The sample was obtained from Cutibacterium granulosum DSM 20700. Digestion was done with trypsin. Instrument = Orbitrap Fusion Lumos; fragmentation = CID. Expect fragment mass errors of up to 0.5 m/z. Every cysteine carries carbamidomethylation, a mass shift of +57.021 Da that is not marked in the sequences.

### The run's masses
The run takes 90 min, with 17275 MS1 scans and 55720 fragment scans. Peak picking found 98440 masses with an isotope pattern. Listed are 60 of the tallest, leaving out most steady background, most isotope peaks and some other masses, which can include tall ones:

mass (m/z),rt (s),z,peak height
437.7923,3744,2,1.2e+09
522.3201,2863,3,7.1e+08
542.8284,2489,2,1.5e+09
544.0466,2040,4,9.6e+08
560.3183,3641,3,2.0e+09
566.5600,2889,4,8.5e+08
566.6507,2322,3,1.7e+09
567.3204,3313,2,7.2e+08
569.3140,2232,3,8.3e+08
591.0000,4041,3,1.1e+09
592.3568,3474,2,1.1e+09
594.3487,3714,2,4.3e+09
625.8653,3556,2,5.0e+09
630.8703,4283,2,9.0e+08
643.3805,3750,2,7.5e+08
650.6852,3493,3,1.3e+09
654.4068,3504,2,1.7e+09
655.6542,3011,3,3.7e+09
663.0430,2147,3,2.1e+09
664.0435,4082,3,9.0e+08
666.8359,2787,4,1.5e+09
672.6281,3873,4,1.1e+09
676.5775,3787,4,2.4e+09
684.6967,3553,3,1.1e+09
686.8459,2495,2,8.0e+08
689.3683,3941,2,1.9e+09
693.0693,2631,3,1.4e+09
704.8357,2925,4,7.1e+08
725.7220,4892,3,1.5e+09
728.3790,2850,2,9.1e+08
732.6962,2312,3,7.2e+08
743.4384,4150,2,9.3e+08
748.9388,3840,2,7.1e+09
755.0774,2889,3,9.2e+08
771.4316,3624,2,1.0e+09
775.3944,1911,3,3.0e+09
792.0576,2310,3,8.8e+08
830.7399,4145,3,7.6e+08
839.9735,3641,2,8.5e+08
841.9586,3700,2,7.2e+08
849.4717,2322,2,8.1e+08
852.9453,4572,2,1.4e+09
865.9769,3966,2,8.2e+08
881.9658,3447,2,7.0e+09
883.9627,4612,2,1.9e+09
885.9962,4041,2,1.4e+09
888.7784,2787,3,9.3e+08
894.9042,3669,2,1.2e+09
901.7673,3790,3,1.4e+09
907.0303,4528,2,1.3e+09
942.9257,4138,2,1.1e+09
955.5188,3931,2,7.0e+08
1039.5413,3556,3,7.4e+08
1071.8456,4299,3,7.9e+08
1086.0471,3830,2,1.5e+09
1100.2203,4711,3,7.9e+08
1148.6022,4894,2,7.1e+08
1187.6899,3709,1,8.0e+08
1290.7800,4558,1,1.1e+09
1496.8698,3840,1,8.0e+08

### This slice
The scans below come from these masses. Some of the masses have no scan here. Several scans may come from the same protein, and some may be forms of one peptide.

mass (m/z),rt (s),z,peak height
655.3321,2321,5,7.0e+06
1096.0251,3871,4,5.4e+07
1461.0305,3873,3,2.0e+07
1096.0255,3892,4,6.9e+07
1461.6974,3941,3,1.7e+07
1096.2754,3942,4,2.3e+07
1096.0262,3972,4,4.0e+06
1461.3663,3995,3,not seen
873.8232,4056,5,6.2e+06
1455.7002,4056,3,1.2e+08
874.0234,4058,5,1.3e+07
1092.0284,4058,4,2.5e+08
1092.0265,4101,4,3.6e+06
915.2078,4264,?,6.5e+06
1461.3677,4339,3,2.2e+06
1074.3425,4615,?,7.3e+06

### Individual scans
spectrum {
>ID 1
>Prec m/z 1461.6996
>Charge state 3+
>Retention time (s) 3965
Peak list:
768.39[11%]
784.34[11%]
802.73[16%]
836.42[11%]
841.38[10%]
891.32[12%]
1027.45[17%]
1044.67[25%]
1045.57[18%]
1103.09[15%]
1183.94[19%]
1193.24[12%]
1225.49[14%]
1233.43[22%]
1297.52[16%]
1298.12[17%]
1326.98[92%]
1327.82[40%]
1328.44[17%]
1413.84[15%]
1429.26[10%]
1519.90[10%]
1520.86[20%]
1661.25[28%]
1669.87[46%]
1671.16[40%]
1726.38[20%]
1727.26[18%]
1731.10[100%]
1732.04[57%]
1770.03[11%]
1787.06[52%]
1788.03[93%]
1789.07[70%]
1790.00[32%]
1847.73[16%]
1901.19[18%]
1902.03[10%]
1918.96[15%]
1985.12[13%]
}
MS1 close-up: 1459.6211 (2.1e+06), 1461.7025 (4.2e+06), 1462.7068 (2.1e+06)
Peptide candidates:
- TTDVTGNIELPEGTEMVMPGDNTTM(+15.99)SVHLIHPVAMEEQ(+0.98)LK via the M+1 peak	0.45
- TTDVTGNIELPEGTEMVMPGDN(+0.98)TTM(+15.99)SVHLIHPVAMEEQLK via the M+1 peak	0.35
- TTDVTGNIELPEGTEMVMPGDNTTMSVHLIHPVAM(+15.99)EEQLK via the M+2 peak	0.05
Identified fragments (best match): y(15) = 1732.04, y(23)^2+ = 1298.12, y(31)^2+ = 1726.38, y(33)^2+ +IE = 1847.73, b(10) = 1044.67, b(17) = 1788.03, b(18) +M = 1918.96, b(17)-H2O = 1770.03, b(23)-H2O^2+ = 1193.24, b(17) iso1 = 1789.07

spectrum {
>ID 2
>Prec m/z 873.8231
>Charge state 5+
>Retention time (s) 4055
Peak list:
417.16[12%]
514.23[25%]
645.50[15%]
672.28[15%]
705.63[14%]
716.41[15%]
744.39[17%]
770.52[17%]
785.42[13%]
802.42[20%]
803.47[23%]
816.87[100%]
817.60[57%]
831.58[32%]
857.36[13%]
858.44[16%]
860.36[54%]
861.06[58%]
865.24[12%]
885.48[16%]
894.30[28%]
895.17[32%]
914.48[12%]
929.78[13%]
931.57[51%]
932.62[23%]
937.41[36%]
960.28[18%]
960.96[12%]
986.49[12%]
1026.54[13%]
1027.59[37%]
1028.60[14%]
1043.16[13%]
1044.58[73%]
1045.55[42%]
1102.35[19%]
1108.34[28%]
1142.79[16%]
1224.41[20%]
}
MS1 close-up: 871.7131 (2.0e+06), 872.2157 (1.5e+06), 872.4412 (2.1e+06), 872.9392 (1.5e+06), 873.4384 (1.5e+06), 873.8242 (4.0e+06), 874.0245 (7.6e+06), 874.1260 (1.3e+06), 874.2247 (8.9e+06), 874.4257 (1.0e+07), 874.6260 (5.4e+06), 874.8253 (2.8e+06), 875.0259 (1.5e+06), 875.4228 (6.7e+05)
Peptide candidates:
- TTDVTGNIELPEGTEMVMPGDNTTMSVHLIHPVAMEEQLK	0.60
Identified fragments: y(22)^2+ = 1224.41, y(22)^3+ = 816.87, y(23)^3+ +M = 860.36, b(4) = 417.16, b(8) = 802.42, b(9) +E = 931.57, b(7)-NH3 = 672.28, b(8)-NH3 = 785.42, b(9)-NH3 = 914.48, b(22)-H2O^2+ = 1142.79, b(10)-H2O or y(9)-H2O = 1026.54, b(10)-NH3 or y(9)-NH3 = 1027.59, y(9) or b(10) = 1044.58, b(9) iso1 = 932.62

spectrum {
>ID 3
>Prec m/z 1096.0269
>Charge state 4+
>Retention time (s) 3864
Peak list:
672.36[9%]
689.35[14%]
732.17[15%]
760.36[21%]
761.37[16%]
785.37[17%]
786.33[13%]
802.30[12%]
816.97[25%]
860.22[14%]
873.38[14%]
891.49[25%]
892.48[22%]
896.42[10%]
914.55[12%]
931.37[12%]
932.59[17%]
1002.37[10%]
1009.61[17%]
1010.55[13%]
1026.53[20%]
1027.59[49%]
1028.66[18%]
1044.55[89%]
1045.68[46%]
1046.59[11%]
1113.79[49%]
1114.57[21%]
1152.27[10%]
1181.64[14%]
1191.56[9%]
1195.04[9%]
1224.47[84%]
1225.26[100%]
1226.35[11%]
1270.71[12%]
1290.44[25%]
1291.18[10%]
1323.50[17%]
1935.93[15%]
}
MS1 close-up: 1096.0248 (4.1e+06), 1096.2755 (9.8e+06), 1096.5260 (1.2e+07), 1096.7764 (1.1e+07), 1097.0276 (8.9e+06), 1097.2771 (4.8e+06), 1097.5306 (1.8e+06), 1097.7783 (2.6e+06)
Peptide candidates:
- TTDVTGNIELPEGTEMVM(+15.99)PGDNTTMSVHLIHPVAMEEQLK	0.30
- TTDVTGNIELPEGTEM(+15.99)VMPGDNTTMSVHLIHPVAMEEQLK	0.25
Identified fragments (best match): y(10) = 1181.64, y(22)^2+ = 1224.47, b(7) = 689.35, b(8) +I = 802.30, b(9) +E = 931.37, b(12) +LPE = 1270.71, y(6)-NH3 = 760.36, b(7)-NH3 = 672.36, b(8)-NH3 = 785.37, b(9)-NH3 = 914.55, b(10)-H2O or y(9)-H2O = 1026.53, b(10)-NH3 or y(9)-NH3 = 1027.59, y(9) or b(10) = 1044.55

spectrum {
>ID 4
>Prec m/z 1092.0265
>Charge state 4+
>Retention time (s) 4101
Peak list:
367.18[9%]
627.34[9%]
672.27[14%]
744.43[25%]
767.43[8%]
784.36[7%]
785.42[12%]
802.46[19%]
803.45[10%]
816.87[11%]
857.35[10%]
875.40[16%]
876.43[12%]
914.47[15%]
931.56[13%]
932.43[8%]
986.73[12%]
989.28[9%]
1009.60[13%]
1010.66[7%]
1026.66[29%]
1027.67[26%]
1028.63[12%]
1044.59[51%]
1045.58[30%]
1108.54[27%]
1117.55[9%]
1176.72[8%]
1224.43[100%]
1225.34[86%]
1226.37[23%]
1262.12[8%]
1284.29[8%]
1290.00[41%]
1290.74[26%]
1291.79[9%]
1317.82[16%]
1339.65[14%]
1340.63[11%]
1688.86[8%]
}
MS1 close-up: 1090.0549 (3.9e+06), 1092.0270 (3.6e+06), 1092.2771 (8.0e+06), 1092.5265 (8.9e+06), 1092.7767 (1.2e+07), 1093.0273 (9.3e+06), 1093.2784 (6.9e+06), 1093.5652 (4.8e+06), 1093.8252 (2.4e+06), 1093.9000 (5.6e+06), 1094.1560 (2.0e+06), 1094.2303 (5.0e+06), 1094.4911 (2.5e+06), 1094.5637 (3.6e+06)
Peptide candidates:
- TTDVTGNIELPEGTEMVMPGDNTTMSVHLIHPVAMEEQLK	0.60
Identified fragments: y(22)^2+ = 1224.43, y(22)^3+ = 816.87, y(23)^2+ +M = 1290.00, y(24)^2+ +V = 1339.65, b(8) = 802.46, b(9) +E = 931.56, b(16) = 1688.86, b(7)-NH3 = 672.27, b(8)-NH3 = 785.42, b(9)-NH3 = 914.47, y(9) or b(10) = 1044.59, b(8) iso1 = 803.45, b(9) iso1 = 932.43

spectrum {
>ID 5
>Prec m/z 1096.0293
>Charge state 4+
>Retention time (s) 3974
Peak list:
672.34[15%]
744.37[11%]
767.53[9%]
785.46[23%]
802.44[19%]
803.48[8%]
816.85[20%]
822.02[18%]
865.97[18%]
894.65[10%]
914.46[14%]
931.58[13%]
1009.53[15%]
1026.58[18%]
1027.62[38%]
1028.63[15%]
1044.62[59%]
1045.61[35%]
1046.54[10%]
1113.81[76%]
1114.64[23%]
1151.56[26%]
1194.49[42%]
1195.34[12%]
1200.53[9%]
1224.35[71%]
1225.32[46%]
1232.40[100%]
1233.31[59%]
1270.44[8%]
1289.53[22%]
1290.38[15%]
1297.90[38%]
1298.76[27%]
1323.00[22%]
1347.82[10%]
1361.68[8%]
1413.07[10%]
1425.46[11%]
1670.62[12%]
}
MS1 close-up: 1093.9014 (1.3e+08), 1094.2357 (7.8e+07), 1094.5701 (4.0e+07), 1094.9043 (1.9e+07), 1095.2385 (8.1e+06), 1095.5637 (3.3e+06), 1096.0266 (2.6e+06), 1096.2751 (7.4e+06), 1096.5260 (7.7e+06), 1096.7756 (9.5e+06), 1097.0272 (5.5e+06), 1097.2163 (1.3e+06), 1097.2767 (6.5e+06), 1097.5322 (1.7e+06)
Peptide candidates:
- TTDVTGNIELPEGTEMVMPGDNTTM(+15.99)SVHLIHPVAMEEQLK	0.20
- TTDVTGNIELPEGTEMVMPGDNTTMSVHLIHPVAM(+15.99)EEQLK	0.15
- TTDVTGNIELPEGTEM(+15.99)VMPGDNTTMSVHLIHPVAMEEQLK	0.10
- TTDVTGNIELPEGTEMVM(+15.99)PGDNTTMSVHLIHPVAMEEQLK	0.10
Identified fragments (best match): y(22)^2+ = 1232.40, y(22)^3+ = 822.02, y(23)^2+ +M = 1297.90, y(25)^2+ +MV = 1413.07, b(8) = 802.44, b(9) +E = 931.58, b(17)^2+ = 894.65, b(22)^2+ = 1151.56, b(7)-NH3 = 672.34, b(8)-NH3 = 785.46, b(9)-NH3 = 914.46, b(10)-H2O or y(9)-H2O = 1026.58, b(10)-NH3 or y(9)-NH3 = 1027.62, y(9) or b(10) = 1044.62, b(8) iso1 = 803.48

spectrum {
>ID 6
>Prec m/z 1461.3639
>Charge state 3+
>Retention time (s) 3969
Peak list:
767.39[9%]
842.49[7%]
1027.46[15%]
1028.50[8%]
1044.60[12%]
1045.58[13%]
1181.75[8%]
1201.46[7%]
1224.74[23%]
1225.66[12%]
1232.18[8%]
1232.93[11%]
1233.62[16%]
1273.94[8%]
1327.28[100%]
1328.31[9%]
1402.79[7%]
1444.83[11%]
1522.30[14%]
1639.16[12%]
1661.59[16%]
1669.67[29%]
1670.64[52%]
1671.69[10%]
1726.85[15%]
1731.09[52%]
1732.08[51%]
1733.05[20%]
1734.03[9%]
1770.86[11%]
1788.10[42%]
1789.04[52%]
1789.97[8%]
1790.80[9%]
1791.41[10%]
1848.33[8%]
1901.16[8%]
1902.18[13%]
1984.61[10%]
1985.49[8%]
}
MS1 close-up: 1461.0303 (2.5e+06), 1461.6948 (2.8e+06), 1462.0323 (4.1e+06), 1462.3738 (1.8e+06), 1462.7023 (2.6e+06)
Peptide candidates:
- TTDVTGNIELPEGTEMVM(+15.99)PGDNTTMSVHLIHPVAMEEQ(+0.98)LK	0.25
- TTDVTGNIELPEGTEMVM(+15.99)PGDN(+0.98)TTMSVHLIHPVAMEEQLK	0.10
Identified fragments (best match): y(9) = 1045.58, y(22)^2+ = 1224.74, y(33)^3+ = 1232.18, b(10) = 1044.60, b(17) = 1788.10, b(16)-H2O = 1670.64, b(17)-NH3 = 1770.86, b(10)-NH3 or y(9)-H2O = 1027.46, b(31)^2+ or y(30)^2+ = 1669.67, b(16)-H2O iso1 = 1671.69, b(17) iso1 = 1789.04

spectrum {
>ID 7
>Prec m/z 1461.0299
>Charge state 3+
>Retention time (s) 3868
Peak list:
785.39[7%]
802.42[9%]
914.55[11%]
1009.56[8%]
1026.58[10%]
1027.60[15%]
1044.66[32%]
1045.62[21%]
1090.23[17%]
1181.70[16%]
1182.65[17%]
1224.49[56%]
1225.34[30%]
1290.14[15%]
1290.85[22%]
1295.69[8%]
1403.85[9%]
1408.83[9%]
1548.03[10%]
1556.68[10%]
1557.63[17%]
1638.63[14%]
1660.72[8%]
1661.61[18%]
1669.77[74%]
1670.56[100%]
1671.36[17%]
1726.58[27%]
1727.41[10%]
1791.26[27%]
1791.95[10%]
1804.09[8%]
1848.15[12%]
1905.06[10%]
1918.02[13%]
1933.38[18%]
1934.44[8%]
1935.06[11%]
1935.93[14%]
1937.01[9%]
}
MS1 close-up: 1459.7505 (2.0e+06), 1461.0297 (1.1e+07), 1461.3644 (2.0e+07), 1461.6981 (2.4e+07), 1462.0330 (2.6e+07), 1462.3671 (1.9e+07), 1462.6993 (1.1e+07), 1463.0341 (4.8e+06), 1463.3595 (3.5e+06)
Peptide candidates:
- TTDVTGNIELPEGTEM(+15.99)VMPGDNTTMSVHLIHPVAMEEQLK	0.35
- TTDVTGNIELPEGTEMVM(+15.99)PGDNTTMSVHLIHPVAMEEQLK	0.20
Identified fragments (best match): y(10) = 1181.70, y(22)^2+ = 1224.49, y(28)^2+ = 1556.68, b(8) = 802.42, b(17) = 1804.09, b(18) +M = 1935.06, b(36)^2+ = 1933.38, y(25)-H2O^2+ = 1403.85, b(8)-NH3 = 785.39, b(9)-NH3 = 914.55, b(18)-NH3 = 1918.02, b(10)-H2O or y(9)-H2O = 1026.58, b(10)-NH3 or y(9)-NH3 = 1027.60, y(9) or b(10) = 1044.66, y(30)^2+ or b(31)^2+ = 1669.77, b(18) iso1 = 1935.93

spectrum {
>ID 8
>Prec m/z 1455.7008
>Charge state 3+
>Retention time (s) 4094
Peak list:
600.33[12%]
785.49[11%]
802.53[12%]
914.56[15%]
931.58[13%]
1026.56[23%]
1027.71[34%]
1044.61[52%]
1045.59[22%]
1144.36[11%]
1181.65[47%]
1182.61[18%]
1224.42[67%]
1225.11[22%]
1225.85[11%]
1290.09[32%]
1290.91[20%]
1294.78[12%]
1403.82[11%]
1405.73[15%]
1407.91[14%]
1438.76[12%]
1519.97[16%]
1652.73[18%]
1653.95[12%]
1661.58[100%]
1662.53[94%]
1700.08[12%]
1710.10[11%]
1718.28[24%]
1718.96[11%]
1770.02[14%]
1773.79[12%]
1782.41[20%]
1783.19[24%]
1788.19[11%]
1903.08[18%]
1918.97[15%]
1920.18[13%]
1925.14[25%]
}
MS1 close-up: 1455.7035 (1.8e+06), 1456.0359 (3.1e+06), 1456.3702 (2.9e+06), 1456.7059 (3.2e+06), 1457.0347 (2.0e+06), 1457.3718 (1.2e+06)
Peptide candidates:
- TTDVTGNIELPEGTEMVMPGDNTTMSVHLIHPVAMEEQLK	0.90
Identified fragments: y(10) = 1181.65, y(11) +I = 1294.78, y(12) +L = 1407.91, y(22)^2+ = 1224.42, y(23)^2+ +M = 1290.09, y(27)^2+ = 1519.97, y(31)^2+ = 1718.28, y(32)^2+ +E = 1782.41, b(8) = 802.53, b(18) = 1918.97, b(32)^2+ = 1710.10, b(36)^2+ = 1925.14, b(8)-NH3 = 785.49, b(9)-NH3 = 914.56, b(9) or y(16)^2+ = 931.58, b(10)-H2O or y(9)-H2O = 1026.56, y(9) or b(10) = 1044.61, y(30)^2+ or b(31)^2+ = 1661.58, y(10) iso1 = 1182.61

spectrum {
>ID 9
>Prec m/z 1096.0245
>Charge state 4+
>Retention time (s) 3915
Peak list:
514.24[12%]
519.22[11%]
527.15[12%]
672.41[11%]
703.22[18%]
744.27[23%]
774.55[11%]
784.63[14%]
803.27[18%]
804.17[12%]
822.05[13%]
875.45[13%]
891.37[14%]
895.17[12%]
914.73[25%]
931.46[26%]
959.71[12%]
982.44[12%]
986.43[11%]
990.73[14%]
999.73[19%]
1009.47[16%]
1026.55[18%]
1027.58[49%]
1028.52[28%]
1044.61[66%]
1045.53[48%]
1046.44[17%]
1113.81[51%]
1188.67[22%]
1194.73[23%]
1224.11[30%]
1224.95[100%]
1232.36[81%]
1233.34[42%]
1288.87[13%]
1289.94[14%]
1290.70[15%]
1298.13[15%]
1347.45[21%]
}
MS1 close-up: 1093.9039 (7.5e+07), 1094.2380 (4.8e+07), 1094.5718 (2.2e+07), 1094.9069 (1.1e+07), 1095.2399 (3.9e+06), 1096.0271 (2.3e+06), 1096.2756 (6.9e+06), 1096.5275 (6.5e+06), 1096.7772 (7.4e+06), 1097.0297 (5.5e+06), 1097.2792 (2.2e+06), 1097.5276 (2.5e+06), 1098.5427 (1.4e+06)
Peptide candidates:
- TTDVTGNIELPEGTEMVMPGDNTTMSVHLIHPVAM(+15.99)EEQLK	0.25
- TTDVTGNIELPEGTEM(+15.99)VMPGDNTTMSVHLIHPVAMEEQLK	0.15
- TTDVTGNIELPEGTEMVMPGDNTTM(+15.99)SVHLIHPVAMEEQLK	0.10
- TTDVTGNIELPEGTEMVM(+15.99)PGDNTTMSVHLIHPVAMEEQLK	0.10
Identified fragments (best match): y(22)^2+ = 1232.36, y(22)^3+ = 822.05, y(24)^2+ +VM = 1347.45, b(9) = 931.46, b(10) +L = 1044.61, b(10)-H2O = 1026.55, b(10)-NH3 = 1027.58, b(10)-NH3 iso1 = 1028.52, b(10) iso1 = 1045.53

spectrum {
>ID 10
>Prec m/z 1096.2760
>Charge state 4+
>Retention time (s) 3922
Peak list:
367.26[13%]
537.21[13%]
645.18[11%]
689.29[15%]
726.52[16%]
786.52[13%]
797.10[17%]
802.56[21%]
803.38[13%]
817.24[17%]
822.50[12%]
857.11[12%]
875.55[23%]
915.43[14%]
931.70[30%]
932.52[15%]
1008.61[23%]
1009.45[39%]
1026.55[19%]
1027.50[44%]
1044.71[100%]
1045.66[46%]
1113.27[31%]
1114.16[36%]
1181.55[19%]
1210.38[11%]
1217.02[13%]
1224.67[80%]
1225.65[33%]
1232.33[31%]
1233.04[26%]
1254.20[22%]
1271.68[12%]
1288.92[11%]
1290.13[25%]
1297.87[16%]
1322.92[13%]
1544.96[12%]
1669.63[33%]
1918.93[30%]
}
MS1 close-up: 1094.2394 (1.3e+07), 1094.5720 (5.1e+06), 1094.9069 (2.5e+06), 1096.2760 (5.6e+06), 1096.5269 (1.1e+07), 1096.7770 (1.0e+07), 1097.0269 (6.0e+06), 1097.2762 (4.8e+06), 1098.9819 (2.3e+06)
Peptide candidates:
- TTDVTGNIELPEGTEMVMPGDNTTM(+15.99)SVHLIHPVAMEEQLK via the M+1 peak	0.40
- TTDVTGN(+0.98)IELPEGTEMVMPGDNTTM(+15.99)SVHLIHPVAMEEQLK	0.25
- TTDVTGNIELPEGTEMVMPGDNTTMSVHLIHPVAM(+15.99)EEQLK via the M+1 peak	0.10
Identified fragments (best match): y(10) = 1181.55, y(13) +HLI = 1544.96, y(22)^2+ = 1232.33, y(23)^2+ +M = 1297.87, b(7) = 689.29, b(8) +I = 802.56, b(9) +E = 931.70, b(18) = 1918.93, b(19)^2+ +P = 1008.61, b(10)-H2O or y(9)-H2O = 1026.55, y(9) or b(10) = 1044.71, y(30)^3+ or b(31)^3+ = 1113.27, y(35)^3+ or y(23)-H2O^2+ = 1288.92, y(30)^2+ or b(31)^2+ = 1669.63, b(8) iso1 = 803.38, b(9) iso1 = 932.52

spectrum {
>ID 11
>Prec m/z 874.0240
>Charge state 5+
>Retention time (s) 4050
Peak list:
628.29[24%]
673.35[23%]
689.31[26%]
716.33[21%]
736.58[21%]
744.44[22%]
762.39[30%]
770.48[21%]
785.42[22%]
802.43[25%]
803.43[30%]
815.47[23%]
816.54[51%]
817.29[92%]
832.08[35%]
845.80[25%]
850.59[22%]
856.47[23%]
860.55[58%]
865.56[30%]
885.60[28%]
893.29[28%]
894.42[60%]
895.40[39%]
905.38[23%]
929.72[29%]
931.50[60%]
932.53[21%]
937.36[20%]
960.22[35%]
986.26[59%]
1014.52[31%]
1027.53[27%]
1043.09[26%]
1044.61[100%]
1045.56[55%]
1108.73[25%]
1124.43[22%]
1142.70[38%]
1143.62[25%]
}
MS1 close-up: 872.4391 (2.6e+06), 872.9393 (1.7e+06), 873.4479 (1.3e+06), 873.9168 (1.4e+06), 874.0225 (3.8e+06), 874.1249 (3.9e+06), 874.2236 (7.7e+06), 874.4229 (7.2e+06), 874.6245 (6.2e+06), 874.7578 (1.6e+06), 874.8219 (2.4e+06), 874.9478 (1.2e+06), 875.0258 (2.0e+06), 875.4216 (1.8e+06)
Peptide candidates:
- TTDVTGNIELPEGTEMVMPGDNTTMSVHLIHPVAMEEQLK via the M+1 peak	0.45
- TTDVTGN(+0.98)IELPEGTEMVMPGDNTTMSVHLIHPVAMEEQLK	0.10
Identified fragments (best match): y(22)^3+ = 816.54, b(7) = 689.31, b(8) +I = 802.43, b(9) +E = 931.50, b(8)-NH3 = 785.42, b(22)-H2O^2+ = 1142.70, b(10)-NH3 or y(9)-NH3 = 1027.53, y(9) or b(10) = 1044.61, b(9) iso1 = 932.53

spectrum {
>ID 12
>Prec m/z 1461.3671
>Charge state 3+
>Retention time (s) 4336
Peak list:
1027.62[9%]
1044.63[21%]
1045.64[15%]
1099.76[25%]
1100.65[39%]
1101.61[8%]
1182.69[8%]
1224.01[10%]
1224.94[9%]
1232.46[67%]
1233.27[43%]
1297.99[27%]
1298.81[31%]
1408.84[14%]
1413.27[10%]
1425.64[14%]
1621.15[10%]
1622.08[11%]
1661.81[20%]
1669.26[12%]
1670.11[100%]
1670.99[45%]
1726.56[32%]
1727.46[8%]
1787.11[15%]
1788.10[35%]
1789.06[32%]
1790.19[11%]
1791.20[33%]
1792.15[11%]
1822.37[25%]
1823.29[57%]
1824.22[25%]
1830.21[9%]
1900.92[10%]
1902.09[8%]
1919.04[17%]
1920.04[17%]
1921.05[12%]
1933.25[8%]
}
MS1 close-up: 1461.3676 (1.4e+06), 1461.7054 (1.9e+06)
Against scan 8, this peptide measures about 17.00 Da heavier. Shared peaks include that scan's b(18). Moved by the same mass, divided by the ion's charge: that scan's y(31)^2+ to 1726.56, y(32)^2+ to 1791.20.
Peptide candidates:
- TTDVTGNIELPEGTEMVMPGDNTTM(+15.99)SVHLIHPVAMEEQ(+0.98)LK	0.75
Identified fragments: y(9) = 1045.64, y(10) +H = 1182.69, y(12) +LI = 1408.84, y(25)^2+ = 1413.27, y(29)^2+ = 1621.15, y(30)^2+ +P = 1670.11, y(31)^2+ +L = 1726.56, y(32)^2+ +E = 1791.20, b(10) = 1044.63, b(17) = 1788.10, b(18) +M = 1919.04, b(31)^2+ = 1669.26, b(18)-H2O = 1900.92, b(10)-NH3 or y(9)-H2O = 1027.62, y(35)^2+ or b(36)^2+ = 1933.25, b(17) iso1 = 1789.06, b(18)-H2O iso1 = 1902.09, b(18) iso1 = 1920.04

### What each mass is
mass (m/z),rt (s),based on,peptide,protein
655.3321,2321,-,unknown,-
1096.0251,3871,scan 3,TTDVTGNIELPEGTEMVM(+15.99)PGDNTTMSVHLIHPVAMEEQLK (only a guess),"tuf, if the peptide is right"
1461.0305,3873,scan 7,TTDVTGNIELPEGTEM(+15.99)VMPGDNTTMSVHLIHPVAMEEQLK (only a guess),"tuf, if the peptide is right"
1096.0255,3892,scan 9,TTDVTGNIELPEGTEMVMPGDNTTMSVHLIHPVAM(+15.99)EEQLK (only a guess),"tuf, if the peptide is right"
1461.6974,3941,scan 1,TTDVTGNIELPEGTEMVMPGDNTTM(+15.99)SVHLIHPVAMEEQ(+0.98)LK via the M+1 peak (modification uncertain),tuf
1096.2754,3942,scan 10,TTDVTGNIELPEGTEMVMPGDNTTM(+15.99)SVHLIHPVAMEEQLK via the M+1 peak (only a guess),"tuf, if the peptide is right"
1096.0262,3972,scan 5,TTDVTGNIELPEGTEMVMPGDNTTM(+15.99)SVHLIHPVAMEEQLK (only a guess),"tuf, if the peptide is right"
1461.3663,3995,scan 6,TTDVTGNIELPEGTEMVM(+15.99)PGDNTTMSVHLIHPVAMEEQ(+0.98)LK (only a guess),"tuf, if the peptide is right"
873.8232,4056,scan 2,TTDVTGNIELPEGTEMVMPGDNTTMSVHLIHPVAMEEQLK (uncertain),"tuf, if the peptide is right"
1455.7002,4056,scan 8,TTDVTGNIELPEGTEMVMPGDNTTMSVHLIHPVAMEEQLK,tuf
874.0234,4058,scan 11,TTDVTGNIELPEGTEMVMPGDNTTMSVHLIHPVAMEEQLK via the M+1 peak (only a guess),"tuf, if the peptide is right"
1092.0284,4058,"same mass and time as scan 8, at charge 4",TTDVTGNIELPEGTEMVMPGDNTTMSVHLIHPVAMEEQLK,tuf
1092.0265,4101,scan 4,TTDVTGNIELPEGTEMVMPGDNTTMSVHLIHPVAMEEQLK (uncertain),"tuf, if the peptide is right"
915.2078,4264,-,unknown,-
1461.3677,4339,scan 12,TTDVTGNIELPEGTEMVMPGDNTTM(+15.99)SVHLIHPVAMEEQ(+0.98)LK (uncertain),"tuf, if the peptide is right"
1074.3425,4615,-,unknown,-